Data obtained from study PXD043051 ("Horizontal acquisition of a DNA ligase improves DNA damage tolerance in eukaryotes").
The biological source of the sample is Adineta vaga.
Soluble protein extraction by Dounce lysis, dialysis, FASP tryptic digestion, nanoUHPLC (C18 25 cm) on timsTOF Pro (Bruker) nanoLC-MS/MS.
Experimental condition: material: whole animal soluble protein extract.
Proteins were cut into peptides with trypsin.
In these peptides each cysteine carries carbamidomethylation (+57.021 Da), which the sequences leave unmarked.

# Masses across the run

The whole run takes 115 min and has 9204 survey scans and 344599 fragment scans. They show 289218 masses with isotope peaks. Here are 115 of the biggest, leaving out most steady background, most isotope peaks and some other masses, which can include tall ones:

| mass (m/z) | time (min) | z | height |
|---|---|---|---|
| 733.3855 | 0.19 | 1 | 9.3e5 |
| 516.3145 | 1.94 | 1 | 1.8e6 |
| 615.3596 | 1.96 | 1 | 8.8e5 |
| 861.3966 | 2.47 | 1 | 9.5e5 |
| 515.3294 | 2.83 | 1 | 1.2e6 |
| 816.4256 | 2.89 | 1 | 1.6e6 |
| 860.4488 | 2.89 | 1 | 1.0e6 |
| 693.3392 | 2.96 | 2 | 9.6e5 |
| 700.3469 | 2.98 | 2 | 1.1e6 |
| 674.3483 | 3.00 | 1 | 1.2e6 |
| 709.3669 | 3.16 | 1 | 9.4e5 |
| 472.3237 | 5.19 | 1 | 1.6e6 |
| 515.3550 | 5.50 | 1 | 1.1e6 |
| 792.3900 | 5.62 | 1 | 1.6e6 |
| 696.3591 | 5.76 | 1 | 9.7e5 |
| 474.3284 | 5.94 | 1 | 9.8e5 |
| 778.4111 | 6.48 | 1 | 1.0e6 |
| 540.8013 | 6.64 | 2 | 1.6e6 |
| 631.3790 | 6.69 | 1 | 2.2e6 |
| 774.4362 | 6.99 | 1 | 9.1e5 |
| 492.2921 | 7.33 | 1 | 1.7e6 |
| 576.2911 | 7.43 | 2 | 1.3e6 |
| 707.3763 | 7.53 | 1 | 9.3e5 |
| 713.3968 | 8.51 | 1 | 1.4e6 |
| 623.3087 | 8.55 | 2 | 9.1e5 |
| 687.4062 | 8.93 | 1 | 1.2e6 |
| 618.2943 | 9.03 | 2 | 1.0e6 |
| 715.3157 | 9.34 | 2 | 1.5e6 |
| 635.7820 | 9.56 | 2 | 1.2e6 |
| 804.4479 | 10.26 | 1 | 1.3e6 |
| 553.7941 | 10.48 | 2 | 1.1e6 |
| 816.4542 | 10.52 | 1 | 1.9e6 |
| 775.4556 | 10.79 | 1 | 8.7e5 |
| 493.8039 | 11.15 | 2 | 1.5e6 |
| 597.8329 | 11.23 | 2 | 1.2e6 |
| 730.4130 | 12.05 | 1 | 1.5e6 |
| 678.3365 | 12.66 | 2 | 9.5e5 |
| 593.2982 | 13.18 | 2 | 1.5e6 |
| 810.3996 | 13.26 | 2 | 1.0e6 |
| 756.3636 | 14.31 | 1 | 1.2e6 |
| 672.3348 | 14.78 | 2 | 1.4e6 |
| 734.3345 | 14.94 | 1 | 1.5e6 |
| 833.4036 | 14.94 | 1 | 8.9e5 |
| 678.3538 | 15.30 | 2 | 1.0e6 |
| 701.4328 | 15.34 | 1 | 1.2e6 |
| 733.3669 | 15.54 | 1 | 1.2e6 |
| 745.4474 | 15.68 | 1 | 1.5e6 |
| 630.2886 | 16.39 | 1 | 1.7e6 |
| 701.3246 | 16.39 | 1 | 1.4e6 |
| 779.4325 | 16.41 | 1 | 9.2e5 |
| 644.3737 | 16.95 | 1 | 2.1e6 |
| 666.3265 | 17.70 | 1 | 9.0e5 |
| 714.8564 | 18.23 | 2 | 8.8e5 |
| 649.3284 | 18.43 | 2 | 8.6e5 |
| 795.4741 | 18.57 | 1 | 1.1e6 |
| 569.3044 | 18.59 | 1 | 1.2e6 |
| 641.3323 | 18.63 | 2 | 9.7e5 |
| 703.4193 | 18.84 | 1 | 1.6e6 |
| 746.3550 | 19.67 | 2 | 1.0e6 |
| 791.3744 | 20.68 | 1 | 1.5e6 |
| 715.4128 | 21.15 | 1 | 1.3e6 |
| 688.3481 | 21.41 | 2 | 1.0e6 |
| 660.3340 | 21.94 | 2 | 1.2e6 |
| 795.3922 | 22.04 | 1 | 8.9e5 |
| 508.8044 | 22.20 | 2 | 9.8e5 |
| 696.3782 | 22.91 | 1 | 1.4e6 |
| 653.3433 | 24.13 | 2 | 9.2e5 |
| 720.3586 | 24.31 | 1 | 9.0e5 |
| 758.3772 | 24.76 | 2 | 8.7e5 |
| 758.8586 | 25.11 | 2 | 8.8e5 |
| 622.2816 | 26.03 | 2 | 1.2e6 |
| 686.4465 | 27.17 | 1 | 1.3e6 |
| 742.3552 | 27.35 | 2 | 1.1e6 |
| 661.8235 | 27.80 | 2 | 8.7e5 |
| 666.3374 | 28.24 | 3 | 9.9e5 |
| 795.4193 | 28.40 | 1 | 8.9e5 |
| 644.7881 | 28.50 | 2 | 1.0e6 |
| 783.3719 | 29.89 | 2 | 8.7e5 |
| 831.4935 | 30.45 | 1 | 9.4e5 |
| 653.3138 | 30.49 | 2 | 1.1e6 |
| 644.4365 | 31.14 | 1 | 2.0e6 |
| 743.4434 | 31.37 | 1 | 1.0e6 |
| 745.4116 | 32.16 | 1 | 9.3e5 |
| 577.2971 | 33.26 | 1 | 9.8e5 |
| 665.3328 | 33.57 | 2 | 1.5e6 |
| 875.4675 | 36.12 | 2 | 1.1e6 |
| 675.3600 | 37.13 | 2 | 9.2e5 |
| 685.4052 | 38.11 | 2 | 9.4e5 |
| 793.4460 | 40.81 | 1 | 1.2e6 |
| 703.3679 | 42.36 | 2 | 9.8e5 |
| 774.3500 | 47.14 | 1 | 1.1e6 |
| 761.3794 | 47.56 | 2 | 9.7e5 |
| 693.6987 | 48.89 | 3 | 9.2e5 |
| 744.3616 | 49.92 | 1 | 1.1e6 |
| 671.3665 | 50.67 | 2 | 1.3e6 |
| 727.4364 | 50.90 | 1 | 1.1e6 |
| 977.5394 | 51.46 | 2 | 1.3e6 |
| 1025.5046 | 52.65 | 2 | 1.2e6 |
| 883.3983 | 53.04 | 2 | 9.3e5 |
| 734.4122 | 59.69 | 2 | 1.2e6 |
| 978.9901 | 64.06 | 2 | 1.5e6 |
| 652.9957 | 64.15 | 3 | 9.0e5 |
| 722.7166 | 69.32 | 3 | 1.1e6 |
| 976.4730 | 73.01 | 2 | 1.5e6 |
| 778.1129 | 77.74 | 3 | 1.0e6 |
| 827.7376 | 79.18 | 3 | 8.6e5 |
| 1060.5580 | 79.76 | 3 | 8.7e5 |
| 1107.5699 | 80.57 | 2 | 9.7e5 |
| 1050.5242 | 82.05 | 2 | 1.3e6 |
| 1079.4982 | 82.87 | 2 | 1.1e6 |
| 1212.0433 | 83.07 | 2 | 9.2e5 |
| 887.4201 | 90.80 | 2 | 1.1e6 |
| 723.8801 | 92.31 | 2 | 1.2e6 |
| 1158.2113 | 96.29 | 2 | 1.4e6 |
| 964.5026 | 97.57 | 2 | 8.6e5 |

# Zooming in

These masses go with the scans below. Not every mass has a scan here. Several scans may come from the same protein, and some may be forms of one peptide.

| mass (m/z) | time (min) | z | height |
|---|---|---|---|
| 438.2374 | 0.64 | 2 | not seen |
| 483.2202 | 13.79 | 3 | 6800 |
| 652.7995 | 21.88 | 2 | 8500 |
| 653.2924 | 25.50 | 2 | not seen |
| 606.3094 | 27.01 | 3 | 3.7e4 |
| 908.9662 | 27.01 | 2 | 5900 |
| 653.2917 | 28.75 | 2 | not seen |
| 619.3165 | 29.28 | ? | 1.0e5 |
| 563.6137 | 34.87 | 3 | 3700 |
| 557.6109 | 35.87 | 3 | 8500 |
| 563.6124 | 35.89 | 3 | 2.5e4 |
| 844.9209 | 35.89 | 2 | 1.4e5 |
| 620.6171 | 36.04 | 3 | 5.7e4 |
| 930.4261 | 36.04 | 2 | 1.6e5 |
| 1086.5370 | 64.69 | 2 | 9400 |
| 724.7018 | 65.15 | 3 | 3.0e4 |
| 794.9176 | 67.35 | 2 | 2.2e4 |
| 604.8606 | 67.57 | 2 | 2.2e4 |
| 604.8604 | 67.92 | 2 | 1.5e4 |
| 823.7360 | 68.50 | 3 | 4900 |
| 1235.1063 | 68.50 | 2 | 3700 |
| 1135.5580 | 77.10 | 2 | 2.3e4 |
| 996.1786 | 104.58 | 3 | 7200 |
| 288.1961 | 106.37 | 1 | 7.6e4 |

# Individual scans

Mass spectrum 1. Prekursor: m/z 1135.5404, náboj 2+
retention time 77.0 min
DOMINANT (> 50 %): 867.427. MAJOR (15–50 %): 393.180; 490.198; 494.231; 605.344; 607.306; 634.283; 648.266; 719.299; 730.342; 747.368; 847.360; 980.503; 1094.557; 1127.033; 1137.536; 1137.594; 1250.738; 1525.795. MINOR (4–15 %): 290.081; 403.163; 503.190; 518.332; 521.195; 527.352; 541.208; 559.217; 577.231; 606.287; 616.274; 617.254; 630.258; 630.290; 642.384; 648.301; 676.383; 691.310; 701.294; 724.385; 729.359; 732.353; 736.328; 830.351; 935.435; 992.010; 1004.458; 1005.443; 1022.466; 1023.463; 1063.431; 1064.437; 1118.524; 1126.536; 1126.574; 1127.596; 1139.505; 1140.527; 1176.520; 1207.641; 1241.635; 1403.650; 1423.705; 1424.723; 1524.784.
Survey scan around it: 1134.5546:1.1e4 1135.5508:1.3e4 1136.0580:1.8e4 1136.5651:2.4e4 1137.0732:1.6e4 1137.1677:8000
Sequence: CELSSAAQTDINLPYLTMDK
Reliability: 0.99
Protein: a variant or close relative of Uncharacterized protein (EDS130_LOCUS11173, A0A814BJ95, Adineta ricciae)
Fragment ions: y3 at 393.180; y4 at 494.231; y5 at 607.306; y7 at 867.427; y8 at 980.503; y9 at 1094.557; y10 at 1207.641; y12 at 1423.705; b2 at 290.081; b3 at 403.163; b4 at 490.198; b5 at 577.231; b6 at 648.266; b7 at 719.299; b8 at 847.360; b10 at 1063.431; b11 at 1176.520; b13 at 1403.650; b5-H2O at 559.217; b6-H2O at 630.258; b7-H2O at 701.294; b8-NH3 at 830.351; a7 at 691.310; p-H2O(2+) at 1126.536; p-NH3(2+) at 1127.033; b10 isotope at 1064.437

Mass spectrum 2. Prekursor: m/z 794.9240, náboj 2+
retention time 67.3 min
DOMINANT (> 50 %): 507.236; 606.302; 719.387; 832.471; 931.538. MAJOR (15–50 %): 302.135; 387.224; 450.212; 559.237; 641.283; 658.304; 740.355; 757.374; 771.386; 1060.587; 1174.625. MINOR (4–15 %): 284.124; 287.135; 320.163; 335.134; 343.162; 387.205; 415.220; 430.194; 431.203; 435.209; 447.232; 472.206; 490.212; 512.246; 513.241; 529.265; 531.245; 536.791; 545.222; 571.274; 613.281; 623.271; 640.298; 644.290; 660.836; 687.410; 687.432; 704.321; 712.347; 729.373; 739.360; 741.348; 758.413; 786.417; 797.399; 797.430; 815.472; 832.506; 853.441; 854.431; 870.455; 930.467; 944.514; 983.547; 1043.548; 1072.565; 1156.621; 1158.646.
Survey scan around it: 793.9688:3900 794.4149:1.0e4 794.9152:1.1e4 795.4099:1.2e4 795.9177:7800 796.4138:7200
Sequence: VSDINEVILVGGMSR
Reliability: 0.99
Protein: a variant or close relative of Uncharacterized protein (EDS130_LOCUS11173, A0A814BJ95, Adineta ricciae)
Fragment ions: y4 at 450.212; y5 at 507.236; y6 at 606.302; y7 at 719.387; y8 at 832.471; y9 at 931.538; y10 at 1060.587; y11 at 1174.625; b3 at 302.135; b4 at 415.220; b5 at 529.265; b6 at 658.304; b7 at 757.374; b8 at 870.455; b9 at 983.547; y5-NH3 at 490.212; y10-NH3 at 1043.548; y11-H2O at 1156.621; b3-H2O at 284.124; b6-H2O at 640.298; b6-NH3 at 641.283; b7-H2O at 739.360; b7-NH3 at 740.355; a4 at 387.224; a7 at 729.373; p-NH3(2+) at 786.417; internal DIN at 343.162; internal SDIN at 430.194; internal DINE at 472.206

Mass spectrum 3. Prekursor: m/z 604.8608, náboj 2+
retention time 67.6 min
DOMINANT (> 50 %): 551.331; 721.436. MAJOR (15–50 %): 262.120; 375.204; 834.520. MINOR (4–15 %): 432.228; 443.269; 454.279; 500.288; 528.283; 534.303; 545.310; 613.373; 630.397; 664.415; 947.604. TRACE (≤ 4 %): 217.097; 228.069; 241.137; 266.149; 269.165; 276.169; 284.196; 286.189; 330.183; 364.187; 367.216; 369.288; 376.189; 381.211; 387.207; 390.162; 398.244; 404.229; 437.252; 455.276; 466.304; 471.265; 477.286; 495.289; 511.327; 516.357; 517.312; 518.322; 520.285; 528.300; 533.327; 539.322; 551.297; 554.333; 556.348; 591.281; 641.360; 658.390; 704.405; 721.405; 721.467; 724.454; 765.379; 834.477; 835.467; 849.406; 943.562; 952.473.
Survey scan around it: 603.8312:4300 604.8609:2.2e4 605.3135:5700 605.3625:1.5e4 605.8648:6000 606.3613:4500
Sequence: FNLIGIPPAPR[+14.0157]
Reliability: 0.90
Protein: a variant or close relative of Uncharacterized protein (EDS130_LOCUS11173, A0A814BJ95, Adineta ricciae)
Fragment ions: y2 at 286.189; y4 at 454.279; y5 at 551.331; y5(2+) at 276.169; y6 at 664.415; y7 at 721.436; y8 at 834.520; y9 at 947.604; b2 at 262.120; b3 at 375.204; b5 at 545.310; b6 at 658.390; y2-NH3 at 269.165; y4-NH3 at 437.252; y5-NH3 at 534.303; y7-NH3 at 704.405; b4-NH3 at 471.265; b5-NH3 at 528.283; b6-NH3 at 641.360; b8-NH3 at 835.467; a5 at 517.312; a6 at 630.397; internal PPA at 266.149; internal LIG at 284.196; internal NLIG at 398.244

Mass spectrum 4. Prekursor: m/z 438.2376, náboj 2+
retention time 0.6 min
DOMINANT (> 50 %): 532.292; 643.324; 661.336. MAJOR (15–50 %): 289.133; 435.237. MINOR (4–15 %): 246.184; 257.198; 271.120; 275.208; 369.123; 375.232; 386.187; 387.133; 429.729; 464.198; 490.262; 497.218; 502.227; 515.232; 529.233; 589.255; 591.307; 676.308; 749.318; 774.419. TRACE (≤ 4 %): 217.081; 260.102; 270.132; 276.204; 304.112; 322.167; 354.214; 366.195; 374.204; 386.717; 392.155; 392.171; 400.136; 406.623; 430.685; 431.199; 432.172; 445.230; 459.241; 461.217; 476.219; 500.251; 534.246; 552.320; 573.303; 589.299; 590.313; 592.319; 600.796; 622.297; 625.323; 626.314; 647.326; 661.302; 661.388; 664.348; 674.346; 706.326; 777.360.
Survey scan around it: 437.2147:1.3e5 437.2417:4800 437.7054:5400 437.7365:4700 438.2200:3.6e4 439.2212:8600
Sequence: TIEPCKK
Reliability: 0.95
Protein: a variant or close relative of Uncharacterized protein (EDS130_LOCUS11173, A0A814BJ95, Adineta ricciae)
Fragment ions: y2 at 275.208; y3 at 435.237; y4 at 532.292; y5 at 661.336; y6 at 774.419; y2-H2O at 257.198; y5-H2O at 643.324; y5-H2O(2+) at 322.167; internal CK at 289.133; internal EPC-H2O at 369.123; internal PCK at 386.187; internal EPC at 387.133; internal EPCK at 515.232

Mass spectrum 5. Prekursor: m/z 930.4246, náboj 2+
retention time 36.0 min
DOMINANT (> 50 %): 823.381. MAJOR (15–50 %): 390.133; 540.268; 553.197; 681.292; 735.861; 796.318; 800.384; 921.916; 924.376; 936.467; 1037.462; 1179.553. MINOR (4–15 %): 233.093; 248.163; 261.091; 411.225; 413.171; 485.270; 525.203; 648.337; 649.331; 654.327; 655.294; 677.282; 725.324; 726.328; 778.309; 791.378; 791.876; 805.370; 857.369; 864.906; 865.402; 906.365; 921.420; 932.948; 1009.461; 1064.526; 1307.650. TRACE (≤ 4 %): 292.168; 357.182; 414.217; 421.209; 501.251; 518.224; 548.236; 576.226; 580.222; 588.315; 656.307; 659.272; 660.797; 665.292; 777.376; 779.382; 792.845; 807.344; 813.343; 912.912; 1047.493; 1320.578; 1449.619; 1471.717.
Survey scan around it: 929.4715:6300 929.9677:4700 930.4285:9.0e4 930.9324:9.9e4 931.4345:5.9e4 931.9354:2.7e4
Sequence: no peptide assigned

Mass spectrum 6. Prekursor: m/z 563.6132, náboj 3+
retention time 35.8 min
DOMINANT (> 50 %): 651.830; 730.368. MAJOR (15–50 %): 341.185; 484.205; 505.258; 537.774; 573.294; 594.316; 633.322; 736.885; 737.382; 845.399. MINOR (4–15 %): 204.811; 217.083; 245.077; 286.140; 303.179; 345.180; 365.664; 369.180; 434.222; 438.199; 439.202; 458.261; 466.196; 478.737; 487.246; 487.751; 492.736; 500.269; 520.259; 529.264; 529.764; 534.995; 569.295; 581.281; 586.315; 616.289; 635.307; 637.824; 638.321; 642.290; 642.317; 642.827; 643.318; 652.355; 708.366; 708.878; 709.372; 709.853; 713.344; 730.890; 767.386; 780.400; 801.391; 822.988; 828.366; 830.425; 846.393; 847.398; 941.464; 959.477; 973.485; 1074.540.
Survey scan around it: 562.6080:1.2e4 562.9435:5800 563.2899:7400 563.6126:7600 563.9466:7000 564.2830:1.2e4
Sequence: ESGIDITKDPQAMQR
Reliability: 0.50
Lower-ranked matches: ESGLDITKDPQAMQR, probability 0.50
The sequence fits with Ile and with Leu.
Protein: a variant or close relative of Uncharacterized protein (EDS130_LOCUS11173, A0A814BJ95, Adineta ricciae)
Fragment ions (first sequence): y2 at 303.179; y3 at 434.222; y4 at 505.258; y5 at 633.322; y6 at 730.368; y7 at 845.399; y8 at 973.485; y8(2+) at 487.246; y9 at 1074.540; y9(2+) at 537.774; y10(2+) at 594.316; y11(2+) at 651.830; y12(2+) at 708.366; y13(2+) at 736.885; y14(2+) at 780.400; b2 at 217.083; b9 at 959.477; y5-NH3 at 616.289; y6-NH3 at 713.344; y7-NH3 at 828.366; y8-NH3(2+) at 478.737; y9-NH3(2+) at 529.264; y11-H2O(2+) at 642.827; y11-NH3(2+) at 643.318; b4-H2O at 369.180; b5-H2O at 484.205; b9-H2O at 941.464; b10-NH3(2+) at 520.259; internal GID at 286.140; internal KDP at 341.185; internal TKD at 345.180; internal DITK at 458.261; y8(2+) isotope at 487.751; y13(2+) isotope at 737.382

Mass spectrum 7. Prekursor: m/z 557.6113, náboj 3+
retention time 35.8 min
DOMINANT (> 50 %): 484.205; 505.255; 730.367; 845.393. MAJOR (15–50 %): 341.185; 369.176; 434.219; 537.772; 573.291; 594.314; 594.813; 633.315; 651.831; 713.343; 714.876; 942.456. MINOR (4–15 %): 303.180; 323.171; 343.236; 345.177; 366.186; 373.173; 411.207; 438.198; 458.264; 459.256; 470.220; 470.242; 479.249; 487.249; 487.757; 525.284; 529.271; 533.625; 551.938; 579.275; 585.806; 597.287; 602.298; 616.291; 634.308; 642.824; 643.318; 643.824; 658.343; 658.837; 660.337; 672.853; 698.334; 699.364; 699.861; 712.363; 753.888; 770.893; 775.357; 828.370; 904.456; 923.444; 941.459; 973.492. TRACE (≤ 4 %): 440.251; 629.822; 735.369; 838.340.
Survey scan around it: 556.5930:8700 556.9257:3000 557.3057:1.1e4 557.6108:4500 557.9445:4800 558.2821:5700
Sequence: [-18.0106]-ESGIDITKDPQAMQR
Reliability: 0.35
Lower-ranked matches: [-18.0106]-ESGLDITKDPQAMQR, probability 0.35; other, probability 0.30
The sequence fits with Ile and with Leu.
Protein: a variant or close relative of Uncharacterized protein (EDS130_LOCUS11173, A0A814BJ95, Adineta ricciae), if the peptide is right
Fragment ions (first sequence): y2 at 303.180; y3 at 434.219; y4 at 505.255; y5 at 633.315; y6 at 730.367; y7 at 845.393; y8 at 973.492; y8(2+) at 487.249; y9(2+) at 537.772; y10(2+) at 594.314; y11(2+) at 651.831; b4 at 369.176; b5 at 484.205; b6 at 597.287; b7 at 698.334; b9 at 941.459; y5-NH3 at 616.291; y6-NH3 at 713.343; y7-NH3 at 828.370; y10-NH3(2+) at 585.806; y11-H2O(2+) at 642.824; y11-NH3(2+) at 643.318; y12-H2O(2+) at 699.364; y12-NH3(2+) at 699.861; b6-H2O at 579.275; b9-H2O at 923.444; a4 at 341.185; p-NH3(3+) at 551.938; internal ITK at 343.236; internal TKD at 345.177; internal SGID at 373.173; internal DITK at 458.264; y10(2+) isotope at 594.813

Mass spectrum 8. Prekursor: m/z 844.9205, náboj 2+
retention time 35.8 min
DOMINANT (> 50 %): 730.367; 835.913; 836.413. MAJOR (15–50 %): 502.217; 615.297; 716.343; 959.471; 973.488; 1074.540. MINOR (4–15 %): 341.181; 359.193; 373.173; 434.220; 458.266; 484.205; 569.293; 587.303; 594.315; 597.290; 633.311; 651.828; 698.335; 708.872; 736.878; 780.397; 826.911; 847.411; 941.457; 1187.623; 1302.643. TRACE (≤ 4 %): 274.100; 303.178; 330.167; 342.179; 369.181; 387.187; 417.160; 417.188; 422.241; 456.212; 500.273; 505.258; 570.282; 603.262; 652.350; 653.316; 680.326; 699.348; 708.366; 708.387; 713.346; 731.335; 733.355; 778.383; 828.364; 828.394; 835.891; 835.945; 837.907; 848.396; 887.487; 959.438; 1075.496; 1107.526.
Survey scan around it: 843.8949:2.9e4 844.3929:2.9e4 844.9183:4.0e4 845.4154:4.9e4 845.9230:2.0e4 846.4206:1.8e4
Sequence: ESGIDITKDPQAMQR
Reliability: 0.50
Lower-ranked matches: ESGLDITKDPQAMQR, probability 0.50
The sequence fits with Ile and with Leu.
Protein: a variant or close relative of Uncharacterized protein (EDS130_LOCUS11173, A0A814BJ95, Adineta ricciae)
Fragment ions (first sequence): y2 at 303.178; y3 at 434.220; y4 at 505.258; y5 at 633.311; y6 at 730.367; y8 at 973.488; y9 at 1074.540; y10 at 1187.623; y10(2+) at 594.315; y11 at 1302.643; y11(2+) at 651.828; y12(2+) at 708.366; y13(2+) at 736.878; y14(2+) at 780.397; b3 at 274.100; b4 at 387.187; b5 at 502.217; b6 at 615.297; b7 at 716.343; b9 at 959.471; y3-NH3 at 417.188; y6-NH3 at 713.346; y7-NH3 at 828.364; b4-H2O at 369.181; b5-H2O at 484.205; b6-H2O at 597.290; b7-H2O at 698.335; b9-H2O at 941.457; a4 at 359.193; a6 at 587.303; p-H2O(2+) at 835.913; p-NH3(2+) at 836.413; internal DIT at 330.167; internal KDP at 341.181; internal SGID at 373.173; y12(2+) isotope at 708.872

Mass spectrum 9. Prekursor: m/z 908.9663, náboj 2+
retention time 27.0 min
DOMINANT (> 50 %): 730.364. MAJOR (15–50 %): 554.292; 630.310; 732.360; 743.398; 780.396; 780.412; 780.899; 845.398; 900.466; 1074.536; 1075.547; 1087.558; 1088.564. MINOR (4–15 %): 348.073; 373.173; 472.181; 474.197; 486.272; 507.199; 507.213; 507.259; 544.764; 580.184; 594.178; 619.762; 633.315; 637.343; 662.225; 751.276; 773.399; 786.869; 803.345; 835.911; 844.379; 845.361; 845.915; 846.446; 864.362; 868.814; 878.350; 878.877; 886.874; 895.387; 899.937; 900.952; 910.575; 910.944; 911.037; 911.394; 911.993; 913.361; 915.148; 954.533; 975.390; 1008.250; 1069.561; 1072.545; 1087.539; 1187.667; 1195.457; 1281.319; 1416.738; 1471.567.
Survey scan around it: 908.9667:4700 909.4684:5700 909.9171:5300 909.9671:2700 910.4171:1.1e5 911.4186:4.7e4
Sequence: KESGIDITKDPQAMQR
Reliability: 0.45
Lower-ranked matches: KESGLDITKDPQAMQR, probability 0.45
The sequence fits with Ile and with Leu.
Protein: a variant or close relative of Uncharacterized protein (EDS130_LOCUS11173, A0A814BJ95, Adineta ricciae)
Fragment ions (first sequence): y5 at 633.315; y6 at 730.364; y7 at 845.398; y9 at 1074.536; y14(2+) at 780.396; b6 at 630.310; b7 at 743.398; b10 at 1087.558; y15-H2O(2+) at 835.911; b9-H2O at 954.533; b10-H2O at 1069.561; p-NH3(2+) at 900.466; internal SGID at 373.173; b10 isotope at 1088.564

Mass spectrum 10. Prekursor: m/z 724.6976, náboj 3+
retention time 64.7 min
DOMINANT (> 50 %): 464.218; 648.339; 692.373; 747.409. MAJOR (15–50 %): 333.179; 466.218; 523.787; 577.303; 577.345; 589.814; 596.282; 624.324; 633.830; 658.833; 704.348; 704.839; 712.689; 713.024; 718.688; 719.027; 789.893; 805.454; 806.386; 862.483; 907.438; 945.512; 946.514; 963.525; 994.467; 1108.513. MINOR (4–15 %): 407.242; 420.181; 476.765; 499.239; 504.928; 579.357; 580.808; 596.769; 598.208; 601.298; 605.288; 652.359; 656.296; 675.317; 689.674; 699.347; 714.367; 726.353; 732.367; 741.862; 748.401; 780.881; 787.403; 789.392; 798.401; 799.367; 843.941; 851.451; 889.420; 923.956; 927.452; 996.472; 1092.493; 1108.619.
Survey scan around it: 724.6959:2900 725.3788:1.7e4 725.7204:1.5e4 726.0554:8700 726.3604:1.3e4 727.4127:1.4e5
Sequence: GHIVGIDLGTTNSCVAIMEGK
Reliability: 0.99
Protein: a variant or close relative of Uncharacterized protein (EDS130_LOCUS11173, A0A814BJ95, Adineta ricciae)
Fragment ions: y3 at 333.179; y4 at 464.218; y5 at 577.303; y6 at 648.339; y7 at 747.409; y8 at 907.438; y9 at 994.467; y10 at 1108.513; y11(2+) at 605.288; b4 at 407.242; b6 at 577.345; b7 at 692.373; b8 at 805.454; b9 at 862.483; b10 at 963.525; b12(2+) at 589.814; b16(2+) at 798.401; y8-H2O at 889.420; y11-H2O(2+) at 596.282; y11-NH3(2+) at 596.769; y13-H2O(2+) at 675.317; y18-H2O(2+) at 923.956; b10-H2O at 945.512; b11-H2O(2+) at 523.787; b12-H2O(2+) at 580.808; b13-H2O(2+) at 624.324; b14-H2O(2+) at 704.348; b14-NH3(2+) at 704.839; b16-H2O(2+) at 789.392; b16-NH3(2+) at 789.893; p-H2O(3+) at 718.688; p-NH3(3+) at 719.027

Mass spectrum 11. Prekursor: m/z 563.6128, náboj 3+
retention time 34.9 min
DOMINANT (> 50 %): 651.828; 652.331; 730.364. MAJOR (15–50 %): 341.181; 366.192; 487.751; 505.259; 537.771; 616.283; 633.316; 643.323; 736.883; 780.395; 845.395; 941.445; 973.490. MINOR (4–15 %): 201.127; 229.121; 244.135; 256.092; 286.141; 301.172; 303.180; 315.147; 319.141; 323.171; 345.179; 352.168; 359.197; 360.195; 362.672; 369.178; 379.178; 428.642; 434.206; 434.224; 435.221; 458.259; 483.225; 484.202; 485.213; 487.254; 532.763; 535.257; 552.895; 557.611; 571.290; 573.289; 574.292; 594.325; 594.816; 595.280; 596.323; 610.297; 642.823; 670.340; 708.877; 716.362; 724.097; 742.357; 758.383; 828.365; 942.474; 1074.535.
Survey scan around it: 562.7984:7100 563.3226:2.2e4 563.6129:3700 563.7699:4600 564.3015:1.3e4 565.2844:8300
Sequence: ESGIDITKDPQAMQR
Reliability: 0.50
Lower-ranked matches: ESGLDITKDPQAMQR, probability 0.50
The sequence fits with Ile and with Leu.
Protein: a variant or close relative of Uncharacterized protein (EDS130_LOCUS11173, A0A814BJ95, Adineta ricciae)
Fragment ions (first sequence): y2 at 303.180; y3 at 434.224; y4 at 505.259; y5 at 633.316; y6 at 730.364; y7 at 845.395; y8 at 973.490; y8(2+) at 487.254; y9 at 1074.535; y9(2+) at 537.771; y10(2+) at 594.325; y11(2+) at 651.828; y13(2+) at 736.883; y14(2+) at 780.395; y5-NH3 at 616.283; y7-NH3 at 828.365; y11-H2O(2+) at 642.823; y11-NH3(2+) at 643.323; b3-H2O at 256.092; b4-H2O at 369.178; b5-H2O at 484.202; b9-H2O at 941.445; p-H2O(3+) at 557.611; internal ID at 229.121; internal GID at 286.141; internal KDP at 341.181; internal TKD at 345.179; internal DITK at 458.259; y11(2+) isotope at 652.331

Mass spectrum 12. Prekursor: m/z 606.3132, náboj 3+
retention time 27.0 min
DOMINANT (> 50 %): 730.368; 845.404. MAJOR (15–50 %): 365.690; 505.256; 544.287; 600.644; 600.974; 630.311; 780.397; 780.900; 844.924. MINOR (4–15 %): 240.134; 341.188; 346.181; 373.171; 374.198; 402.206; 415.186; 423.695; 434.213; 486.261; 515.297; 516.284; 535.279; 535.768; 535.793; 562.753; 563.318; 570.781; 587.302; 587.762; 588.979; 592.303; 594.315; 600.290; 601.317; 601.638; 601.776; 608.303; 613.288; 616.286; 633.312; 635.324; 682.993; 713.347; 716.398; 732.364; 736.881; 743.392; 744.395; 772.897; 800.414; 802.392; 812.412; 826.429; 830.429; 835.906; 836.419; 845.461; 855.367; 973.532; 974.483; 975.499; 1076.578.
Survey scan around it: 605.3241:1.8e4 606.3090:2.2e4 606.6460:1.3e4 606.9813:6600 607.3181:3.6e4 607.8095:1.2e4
Sequence: KESGIDITKDPQAMQR
Reliability: 0.50
Lower-ranked matches: KESGLDITKDPQAMQR, probability 0.50
The sequence fits with Ile and with Leu.
Protein: a variant or close relative of Uncharacterized protein (EDS130_LOCUS11173, A0A814BJ95, Adineta ricciae)
Fragment ions (first sequence): y3 at 434.213; y4 at 505.256; y5 at 633.312; y6 at 730.368; y6(2+) at 365.690; y7 at 845.404; y10(2+) at 594.315; y13(2+) at 736.881; y14(2+) at 780.397; y15(2+) at 844.924; b4 at 402.206; b6 at 630.311; b7 at 743.392; b10(2+) at 544.287; y5-NH3 at 616.286; y6-NH3 at 713.347; y15-H2O(2+) at 835.906; y15-NH3(2+) at 836.419; b2-H2O at 240.134; b6-NH3 at 613.288; b8-H2O at 826.429; b10-H2O(2+) at 535.279; b10-NH3(2+) at 535.768; p-NH3(3+) at 600.644; internal SGID at 373.171; p-NH3(3+) isotope at 600.974; y14(2+) isotope at 780.900

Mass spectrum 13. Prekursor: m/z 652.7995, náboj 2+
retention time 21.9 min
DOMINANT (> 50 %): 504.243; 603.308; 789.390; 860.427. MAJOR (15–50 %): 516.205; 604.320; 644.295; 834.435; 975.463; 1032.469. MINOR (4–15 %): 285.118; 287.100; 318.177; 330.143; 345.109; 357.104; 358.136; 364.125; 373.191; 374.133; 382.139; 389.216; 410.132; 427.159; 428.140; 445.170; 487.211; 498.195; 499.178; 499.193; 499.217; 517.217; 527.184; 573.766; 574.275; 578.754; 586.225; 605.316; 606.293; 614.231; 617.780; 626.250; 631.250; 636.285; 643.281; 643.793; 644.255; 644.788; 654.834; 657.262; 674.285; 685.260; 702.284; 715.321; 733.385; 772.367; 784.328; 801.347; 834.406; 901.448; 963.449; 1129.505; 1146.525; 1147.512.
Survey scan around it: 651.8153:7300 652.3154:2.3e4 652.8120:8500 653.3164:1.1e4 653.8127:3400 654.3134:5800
Sequence: ASNGDAWVDANGK
Reliability: 0.99
Protein: a variant or close relative of Uncharacterized protein (EDS130_LOCUS11173, A0A814BJ95, Adineta ricciae)
Fragment ions: y3 at 318.177; y4 at 389.216; y5 at 504.243; y6 at 603.308; y7 at 789.390; y8 at 860.427; y9 at 975.463; y10 at 1032.469; y11 at 1146.525; y11(2+) at 573.766; b4 at 330.143; b5 at 445.170; b6 at 516.205; b7 at 702.284; b8 at 801.347; y5-NH3 at 487.211; y7-NH3 at 772.367; y11-NH3 at 1129.505; b5-H2O at 427.159; b5-NH3 at 428.140; b6-H2O at 498.195; b6-NH3 at 499.178; b7-NH3 at 685.260; b8-NH3 at 784.328; a7 at 674.285; p-H2O(2+) at 643.793; p-NH3(2+) at 644.295; internal NGD at 287.100; internal NGDA at 358.136; internal SNGD at 374.133

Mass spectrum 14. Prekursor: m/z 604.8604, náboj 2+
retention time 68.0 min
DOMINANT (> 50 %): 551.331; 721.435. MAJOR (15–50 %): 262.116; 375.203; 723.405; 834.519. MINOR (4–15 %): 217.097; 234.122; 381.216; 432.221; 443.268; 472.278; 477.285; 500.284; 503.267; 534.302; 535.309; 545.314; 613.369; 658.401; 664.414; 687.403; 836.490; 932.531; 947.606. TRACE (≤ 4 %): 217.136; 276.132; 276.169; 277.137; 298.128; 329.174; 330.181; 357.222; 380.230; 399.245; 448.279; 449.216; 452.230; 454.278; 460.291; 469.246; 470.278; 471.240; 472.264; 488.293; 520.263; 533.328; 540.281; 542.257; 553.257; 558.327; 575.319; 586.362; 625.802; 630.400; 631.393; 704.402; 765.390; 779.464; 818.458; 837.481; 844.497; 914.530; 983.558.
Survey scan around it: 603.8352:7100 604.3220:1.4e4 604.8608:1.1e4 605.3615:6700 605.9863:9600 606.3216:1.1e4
Same precursor as scan 3 and at about the same time. The peaks in common include scan 3's b6, y4, y5, y5(2+), y6, y7, y8 and y9.
Sequence: FNLIGIPPAPR[+14.0157]
Reliability: 0.85
Lower-ranked matches: other, probability 0.15
Protein: a variant or close relative of Uncharacterized protein (EDS130_LOCUS11173, A0A814BJ95, Adineta ricciae)
Fragment ions: y3 at 357.222; y4 at 454.278; y5 at 551.331; y5(2+) at 276.169; y6 at 664.414; y7 at 721.435; y8 at 834.519; y9 at 947.606; b2 at 262.116; b3 at 375.203; b4 at 488.293; b5 at 545.314; b6 at 658.401; y5-NH3 at 534.302; y7-NH3 at 704.402; b4-H2O at 470.278; a2 at 234.122; a4 at 460.291; a6 at 630.400

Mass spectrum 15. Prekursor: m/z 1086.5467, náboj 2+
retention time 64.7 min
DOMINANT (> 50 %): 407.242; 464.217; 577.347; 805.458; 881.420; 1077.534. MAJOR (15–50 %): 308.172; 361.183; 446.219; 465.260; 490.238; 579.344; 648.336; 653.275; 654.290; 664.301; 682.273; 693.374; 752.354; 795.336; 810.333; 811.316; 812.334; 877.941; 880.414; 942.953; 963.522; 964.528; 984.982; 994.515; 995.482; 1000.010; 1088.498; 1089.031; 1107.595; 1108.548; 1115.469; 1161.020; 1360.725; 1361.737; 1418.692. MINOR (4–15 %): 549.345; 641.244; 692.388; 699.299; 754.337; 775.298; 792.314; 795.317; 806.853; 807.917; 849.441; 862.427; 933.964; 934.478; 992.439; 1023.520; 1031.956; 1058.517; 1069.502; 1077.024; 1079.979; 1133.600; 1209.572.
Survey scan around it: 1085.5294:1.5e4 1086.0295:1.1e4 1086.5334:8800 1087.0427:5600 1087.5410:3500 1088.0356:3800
The same neutral mass as scan 10, at another charge and at about the same time. The peaks in common include scan 10's b4, b6, b8, b10, y4 and y6.
Sequence: GHIVGIDLGTTNSCVAIMEGK
Reliability: 0.90
Protein: a variant or close relative of Uncharacterized protein (EDS130_LOCUS11173, A0A814BJ95, Adineta ricciae)
Fragment ions: y4 at 464.217; y6 at 648.336; y11 at 1209.572; b3 at 308.172; b4 at 407.242; b6 at 577.347; b8 at 805.458; b10 at 963.522; b19(2+) at 984.982; p-H2O(2+) at 1077.534; b10 isotope at 964.528

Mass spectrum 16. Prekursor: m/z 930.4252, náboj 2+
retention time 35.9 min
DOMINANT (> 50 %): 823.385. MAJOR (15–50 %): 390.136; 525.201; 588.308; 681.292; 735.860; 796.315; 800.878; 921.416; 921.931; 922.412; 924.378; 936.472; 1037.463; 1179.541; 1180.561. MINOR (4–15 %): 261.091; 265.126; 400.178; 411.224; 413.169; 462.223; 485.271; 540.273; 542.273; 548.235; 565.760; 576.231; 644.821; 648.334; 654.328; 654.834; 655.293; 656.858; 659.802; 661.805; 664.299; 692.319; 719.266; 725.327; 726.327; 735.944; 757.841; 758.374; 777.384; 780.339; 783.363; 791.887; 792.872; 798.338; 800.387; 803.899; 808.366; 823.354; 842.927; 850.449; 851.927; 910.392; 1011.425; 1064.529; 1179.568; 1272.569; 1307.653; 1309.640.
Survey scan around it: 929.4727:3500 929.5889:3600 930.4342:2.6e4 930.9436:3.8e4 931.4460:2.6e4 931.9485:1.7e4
Sequence: none found

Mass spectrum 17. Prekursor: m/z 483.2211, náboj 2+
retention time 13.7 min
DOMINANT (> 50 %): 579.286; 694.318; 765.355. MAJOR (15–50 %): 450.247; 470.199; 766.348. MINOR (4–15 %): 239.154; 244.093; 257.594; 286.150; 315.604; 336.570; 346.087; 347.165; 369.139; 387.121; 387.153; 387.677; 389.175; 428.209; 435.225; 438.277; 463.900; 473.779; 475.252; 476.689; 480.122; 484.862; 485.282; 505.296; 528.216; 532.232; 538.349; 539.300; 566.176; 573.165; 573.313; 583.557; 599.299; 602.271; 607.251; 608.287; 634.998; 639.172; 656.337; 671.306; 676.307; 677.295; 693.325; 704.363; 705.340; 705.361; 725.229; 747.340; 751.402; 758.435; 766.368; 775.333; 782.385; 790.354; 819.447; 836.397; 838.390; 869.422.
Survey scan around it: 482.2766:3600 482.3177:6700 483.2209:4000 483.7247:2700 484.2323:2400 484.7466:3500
Sequence: EAADEFQR
Reliability: 0.95
Protein: a variant or close relative of Uncharacterized protein (EDS130_LOCUS11173, A0A814BJ95, Adineta ricciae)
Fragment ions: y3 at 450.247; y4 at 579.286; y5 at 694.318; y6 at 765.355; y7 at 836.397; b4 at 387.153; y2-NH3 at 286.150; y5-H2O at 676.307; y5-NH3 at 677.295; y6-H2O at 747.340; b4-H2O at 369.139

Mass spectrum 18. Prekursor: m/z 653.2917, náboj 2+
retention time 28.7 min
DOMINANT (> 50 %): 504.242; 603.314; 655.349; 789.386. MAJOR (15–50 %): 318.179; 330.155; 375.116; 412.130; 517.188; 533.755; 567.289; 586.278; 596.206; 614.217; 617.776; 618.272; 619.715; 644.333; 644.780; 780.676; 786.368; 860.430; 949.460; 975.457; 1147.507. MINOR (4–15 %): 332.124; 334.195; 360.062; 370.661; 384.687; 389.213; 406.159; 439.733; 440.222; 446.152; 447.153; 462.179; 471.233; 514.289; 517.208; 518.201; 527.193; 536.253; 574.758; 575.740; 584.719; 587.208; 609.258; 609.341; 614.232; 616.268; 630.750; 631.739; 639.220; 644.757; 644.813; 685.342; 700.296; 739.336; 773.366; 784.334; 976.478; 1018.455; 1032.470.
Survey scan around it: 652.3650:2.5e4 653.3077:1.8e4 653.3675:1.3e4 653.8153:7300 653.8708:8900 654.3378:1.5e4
Against scan 13, this peptide measures about 0.98 Da heavier. Shared peaks include scan 13's y3, y4, y5, y6, y7, y8, y9 and y10. Shifted by that mass: that scan's b5 to 446.152, b6 to 517.188, y11 to 1147.507.
Sequence: ASN[+0.9840]GDAWVDANGK
Reliability: 0.98
Protein: a variant or close relative of Uncharacterized protein (EDS130_LOCUS11173, A0A814BJ95, Adineta ricciae)
Fragment ions: y3 at 318.179; y4 at 389.213; y5 at 504.242; y6 at 603.314; y7 at 789.386; y8 at 860.430; y9 at 975.457; y10 at 1032.470; y11 at 1147.507; y12(2+) at 617.776; b5 at 446.152; b6 at 517.188; y6-NH3 at 586.278; y12-NH3(2+) at 609.258; b8-H2O at 784.334; p-NH3(2+) at 644.780; internal SN[+0.9840]GD at 375.116; y12(2+) isotope at 618.272

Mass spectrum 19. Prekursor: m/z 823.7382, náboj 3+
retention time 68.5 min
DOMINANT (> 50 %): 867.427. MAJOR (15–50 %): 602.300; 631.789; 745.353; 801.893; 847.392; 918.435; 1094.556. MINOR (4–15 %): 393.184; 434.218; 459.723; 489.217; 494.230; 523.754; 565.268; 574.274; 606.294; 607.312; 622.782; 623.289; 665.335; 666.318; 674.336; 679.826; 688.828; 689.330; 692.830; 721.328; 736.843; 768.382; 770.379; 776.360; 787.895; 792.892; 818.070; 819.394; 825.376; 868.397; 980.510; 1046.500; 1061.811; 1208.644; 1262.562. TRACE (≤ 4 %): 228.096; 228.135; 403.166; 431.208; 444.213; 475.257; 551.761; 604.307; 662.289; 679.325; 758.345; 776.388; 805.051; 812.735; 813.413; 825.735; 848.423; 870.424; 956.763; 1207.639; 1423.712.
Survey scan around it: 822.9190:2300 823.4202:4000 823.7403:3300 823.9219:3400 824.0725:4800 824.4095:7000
Compared with scan 1, the neutral mass is about 199.13 Da heavier. The peaks in common include scan 1's y3, y4, y5, y7, y8, y9, y10 and y12. Moved by the same mass: scan 1's b2 to 489.217 (b4 here), b3 to 602.300 (b5 here), b4 to 689.330 (b6 here), b5 to 776.360 (b7 here), b6 to 847.392 (b8 here).
Sequence: AKCELSSAAQTDINLPYLTMDK
Reliability: 0.99
Protein: a variant or close relative of Uncharacterized protein (EDS130_LOCUS11173, A0A814BJ95, Adineta ricciae)
Fragment ions: y3 at 393.184; y4 at 494.230; y5 at 607.312; y6 at 770.379; y7 at 867.427; y7(2+) at 434.218; y8 at 980.510; y9 at 1094.556; y10 at 1207.639; y12 at 1423.712; y13(2+) at 776.388; b4 at 489.217; b5 at 602.300; b6 at 689.330; b7 at 776.360; b8 at 847.392; b9 at 918.435; b9(2+) at 459.723; b10 at 1046.500; b10(2+) at 523.754; b11(2+) at 574.274; b12 at 1262.562; b12(2+) at 631.789; b14(2+) at 745.353; b15(2+) at 801.893; b7-H2O at 758.345; b11-H2O(2+) at 565.268; b12-H2O(2+) at 622.782; b13-H2O(2+) at 679.325; b13-NH3(2+) at 679.826; b14-NH3(2+) at 736.843; b15-H2O(2+) at 792.892; p-NH3(3+) at 818.070; internal IN at 228.135; internal CEL at 403.166; internal TDIN at 444.213; internal PYLT at 475.257; internal PYLTM at 606.294; internal PYLTMD at 721.328; b12-H2O(2+) isotope at 623.289; y10 isotope at 1208.644

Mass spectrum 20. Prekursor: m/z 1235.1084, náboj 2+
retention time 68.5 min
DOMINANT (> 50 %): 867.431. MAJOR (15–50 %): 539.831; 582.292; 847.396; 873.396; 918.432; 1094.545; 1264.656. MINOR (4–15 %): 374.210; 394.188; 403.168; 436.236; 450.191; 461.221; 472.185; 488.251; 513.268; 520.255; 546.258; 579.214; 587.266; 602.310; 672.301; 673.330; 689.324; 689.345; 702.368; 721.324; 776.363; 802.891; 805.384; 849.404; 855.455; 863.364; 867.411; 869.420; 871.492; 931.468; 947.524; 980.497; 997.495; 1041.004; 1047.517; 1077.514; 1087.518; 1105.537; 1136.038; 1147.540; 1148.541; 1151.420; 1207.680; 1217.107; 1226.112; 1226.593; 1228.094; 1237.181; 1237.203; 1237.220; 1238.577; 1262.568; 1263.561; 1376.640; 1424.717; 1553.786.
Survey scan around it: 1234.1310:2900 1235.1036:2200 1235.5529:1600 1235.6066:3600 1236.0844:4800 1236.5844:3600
Same neutral mass as scan 19, at another charge and at about the same time. Recurring here: scan 19's b6, b7, b8, b9, b12, y7, y8 and y9.
Sequence: AKCELSSAAQTDINLPYLTMDK
Reliability: 0.90
Protein: a variant or close relative of Uncharacterized protein (EDS130_LOCUS11173, A0A814BJ95, Adineta ricciae)
Fragment ions: y7 at 867.431; y8 at 980.497; y9 at 1094.545; b6 at 689.324; b7 at 776.363; b8 at 847.396; b9 at 918.432; b11 at 1147.540; b12 at 1262.568; y7-H2O at 849.404; y9-NH3 at 1077.514; y14-H2O(2+) at 802.891; b4-NH3 at 472.185; b6-NH3 at 672.301; p-H2O(2+) at 1226.112; p-NH3(2+) at 1226.593; internal NLPY at 488.251; internal PYLTMD at 721.324; b11 isotope at 1148.541; b12 isotope at 1263.561

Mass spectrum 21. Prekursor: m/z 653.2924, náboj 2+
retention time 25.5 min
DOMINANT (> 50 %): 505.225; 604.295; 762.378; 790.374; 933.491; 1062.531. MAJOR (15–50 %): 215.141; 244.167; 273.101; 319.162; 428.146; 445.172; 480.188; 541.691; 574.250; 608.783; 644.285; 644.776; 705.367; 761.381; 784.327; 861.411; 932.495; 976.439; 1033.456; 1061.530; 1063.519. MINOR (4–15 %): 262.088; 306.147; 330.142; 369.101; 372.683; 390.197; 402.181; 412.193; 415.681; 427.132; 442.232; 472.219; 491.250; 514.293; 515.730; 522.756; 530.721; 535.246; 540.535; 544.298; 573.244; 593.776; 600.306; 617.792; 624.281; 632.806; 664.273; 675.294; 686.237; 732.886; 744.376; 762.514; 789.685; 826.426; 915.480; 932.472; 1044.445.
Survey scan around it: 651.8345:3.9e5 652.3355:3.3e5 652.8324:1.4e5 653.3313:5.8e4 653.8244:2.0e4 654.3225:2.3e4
Compared with scan 13, the neutral mass is about 0.99 Da heavier. Recurring here: scan 13's b4 and b5. Shifted by that mass: scan 13's y3 to 319.162, y4 to 390.197, y5 to 505.225, y6 to 604.295, y7 to 790.374.
Sequence: ASNGDAWVDAN[+0.9840]GK
Reliability: 0.95
Protein: a variant or close relative of Uncharacterized protein (EDS130_LOCUS11173, A0A814BJ95, Adineta ricciae)
Fragment ions: y3 at 319.162; y4 at 390.197; y5 at 505.225; y6 at 604.295; y7 at 790.374; y8 at 861.411; y9 at 976.439; y10 at 1033.456; y11(2+) at 574.250; b4 at 330.142; b5 at 445.172; b5-NH3 at 428.146; b8-NH3 at 784.327; p-H2O(2+) at 644.285; p-NH3(2+) at 644.776; internal DAWV at 472.219

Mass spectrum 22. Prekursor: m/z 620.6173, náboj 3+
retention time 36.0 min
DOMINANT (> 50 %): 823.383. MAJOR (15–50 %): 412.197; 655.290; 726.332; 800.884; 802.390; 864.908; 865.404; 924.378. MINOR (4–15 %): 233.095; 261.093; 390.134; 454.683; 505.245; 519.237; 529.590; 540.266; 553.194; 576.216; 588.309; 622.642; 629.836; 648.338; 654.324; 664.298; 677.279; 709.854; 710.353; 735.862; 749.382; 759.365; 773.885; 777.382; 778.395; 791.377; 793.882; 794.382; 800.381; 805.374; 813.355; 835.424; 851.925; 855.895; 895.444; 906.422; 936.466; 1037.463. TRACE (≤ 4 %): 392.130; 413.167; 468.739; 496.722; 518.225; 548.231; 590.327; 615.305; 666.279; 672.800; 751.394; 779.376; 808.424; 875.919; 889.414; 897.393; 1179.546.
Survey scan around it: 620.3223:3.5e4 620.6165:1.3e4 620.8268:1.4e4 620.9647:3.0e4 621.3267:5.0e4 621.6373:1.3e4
Sequence: MEEYKDQLPADE[+14.0157]YSK
Reliability: 0.80
Lower-ranked matches: MEEYKDQLPAD[+14.0157]EYSK, probability 0.05; other, probability 0.15
The doubt is over which residue is modified.
Protein: a variant or close relative of Uncharacterized protein (EDS130_LOCUS11173, A0A814BJ95, Adineta ricciae)
Fragment ions (first sequence): y4 at 540.266; y5 at 655.290; y6 at 726.332; y7 at 823.383; y7(2+) at 412.197; y8 at 936.466; y8(2+) at 468.739; y10 at 1179.546; y11(2+) at 654.324; y12(2+) at 735.862; y13(2+) at 800.381; y14(2+) at 864.908; b2 at 261.093; b3 at 390.134; b4 at 553.194; b7 at 924.378; b8 at 1037.463; b8(2+) at 519.237; y7-H2O at 805.374; y13-H2O(2+) at 791.377; y14-H2O(2+) at 855.895; a2 at 233.095; internal PADE[+14.0157]YS at 677.279; y13(2+) isotope at 800.884; y14(2+) isotope at 865.404

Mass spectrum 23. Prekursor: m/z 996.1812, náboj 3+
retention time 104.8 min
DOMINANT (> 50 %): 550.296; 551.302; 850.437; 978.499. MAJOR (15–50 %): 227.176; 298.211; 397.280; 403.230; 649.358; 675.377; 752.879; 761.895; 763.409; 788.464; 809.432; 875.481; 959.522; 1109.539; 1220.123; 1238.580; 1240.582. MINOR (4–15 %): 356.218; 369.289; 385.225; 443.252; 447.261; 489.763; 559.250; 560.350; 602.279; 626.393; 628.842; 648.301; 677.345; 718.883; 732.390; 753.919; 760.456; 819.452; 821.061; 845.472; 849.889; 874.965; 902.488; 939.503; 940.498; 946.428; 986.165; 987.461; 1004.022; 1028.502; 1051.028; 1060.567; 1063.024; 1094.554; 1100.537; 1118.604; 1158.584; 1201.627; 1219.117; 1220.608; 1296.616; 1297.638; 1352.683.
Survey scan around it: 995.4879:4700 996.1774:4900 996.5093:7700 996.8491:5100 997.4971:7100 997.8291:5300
Sequence: IIAVYDLGGGTFDISILEMQSNVFEVR
Reliability: 0.99
Protein: a variant or close relative of Uncharacterized protein (EDS130_LOCUS11173, A0A814BJ95, Adineta ricciae)
Fragment ions: y3 at 403.230; y4 at 550.296; y5 at 649.358; y6 at 763.409; y7 at 850.437; y8 at 978.499; y9 at 1109.539; y10 at 1238.580; b2 at 227.176; b3 at 298.211; b4 at 397.280; b5 at 560.350; b6 at 675.377; b7 at 788.464; b8 at 845.472; b9 at 902.488; b10 at 959.522; b11 at 1060.567; y3-H2O at 385.225; y19-NH3(2+) at 1063.024; a7 at 760.456; internal ILE at 356.218; internal SILE at 443.252; internal IAVY at 447.261

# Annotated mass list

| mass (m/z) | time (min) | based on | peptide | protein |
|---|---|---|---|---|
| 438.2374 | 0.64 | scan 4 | TIEPCKK | a variant or close relative of Uncharacterized protein (A0A814BJ95) |
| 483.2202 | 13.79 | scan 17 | EAADEFQR | a variant or close relative of Uncharacterized protein (A0A814BJ95) |
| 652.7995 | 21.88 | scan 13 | ASNGDAWVDANGK | a variant or close relative of Uncharacterized protein (A0A814BJ95) |
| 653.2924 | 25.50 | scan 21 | ASNGDAWVDAN[+0.9840]GK | a variant or close relative of Uncharacterized protein (A0A814BJ95) |
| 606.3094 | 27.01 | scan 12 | KESGIDITKDPQAMQR (I or L uncertain) | a variant or close relative of Uncharacterized protein (A0A814BJ95) |
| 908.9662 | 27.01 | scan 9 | KESGIDITKDPQAMQR (I or L uncertain) | a variant or close relative of Uncharacterized protein (A0A814BJ95) |
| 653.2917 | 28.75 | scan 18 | ASN[+0.9840]GDAWVDANGK | a variant or close relative of Uncharacterized protein (A0A814BJ95) |
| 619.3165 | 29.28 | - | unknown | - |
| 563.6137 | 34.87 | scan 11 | ESGIDITKDPQAMQR (I or L uncertain) | a variant or close relative of Uncharacterized protein (A0A814BJ95) |
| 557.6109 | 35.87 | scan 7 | [-18.0106]-ESGIDITKDPQAMQR (only a guess) | a variant or close relative of Uncharacterized protein (A0A814BJ95), if the peptide is right |
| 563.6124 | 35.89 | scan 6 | ESGIDITKDPQAMQR (I or L uncertain) | a variant or close relative of Uncharacterized protein (A0A814BJ95) |
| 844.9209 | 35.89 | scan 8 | ESGIDITKDPQAMQR (I or L uncertain) | a variant or close relative of Uncharacterized protein (A0A814BJ95) |
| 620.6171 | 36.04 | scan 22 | MEEYKDQLPADE[+14.0157]YSK (site uncertain) | a variant or close relative of Uncharacterized protein (A0A814BJ95) |
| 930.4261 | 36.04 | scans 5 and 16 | unknown | - |
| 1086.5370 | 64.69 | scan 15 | GHIVGIDLGTTNSCVAIMEGK | a variant or close relative of Uncharacterized protein (A0A814BJ95) |
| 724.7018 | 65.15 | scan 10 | GHIVGIDLGTTNSCVAIMEGK | a variant or close relative of Uncharacterized protein (A0A814BJ95) |
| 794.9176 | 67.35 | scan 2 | VSDINEVILVGGMSR | a variant or close relative of Uncharacterized protein (A0A814BJ95) |
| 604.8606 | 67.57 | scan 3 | FNLIGIPPAPR[+14.0157] | a variant or close relative of Uncharacterized protein (A0A814BJ95) |
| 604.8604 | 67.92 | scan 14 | FNLIGIPPAPR[+14.0157] | a variant or close relative of Uncharacterized protein (A0A814BJ95) |
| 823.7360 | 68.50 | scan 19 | AKCELSSAAQTDINLPYLTMDK | a variant or close relative of Uncharacterized protein (A0A814BJ95) |
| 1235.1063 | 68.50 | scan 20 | AKCELSSAAQTDINLPYLTMDK | a variant or close relative of Uncharacterized protein (A0A814BJ95) |
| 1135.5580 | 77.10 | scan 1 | CELSSAAQTDINLPYLTMDK | a variant or close relative of Uncharacterized protein (A0A814BJ95) |
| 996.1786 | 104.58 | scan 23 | IIAVYDLGGGTFDISILEMQSNVFEVR | a variant or close relative of Uncharacterized protein (A0A814BJ95) |
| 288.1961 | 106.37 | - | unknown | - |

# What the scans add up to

- Scans 1, 2, 3, 4, 6, 8, 9, 10, 11, 12, 13, 14, 15, 17, 18, 19, 20, 21, 22 and 23: 12 peptides of Uncharacterized protein (EDS130_LOCUS11173, A0A814BJ95, Adineta ricciae) or of its close relatives. Scan 7 may belong here too.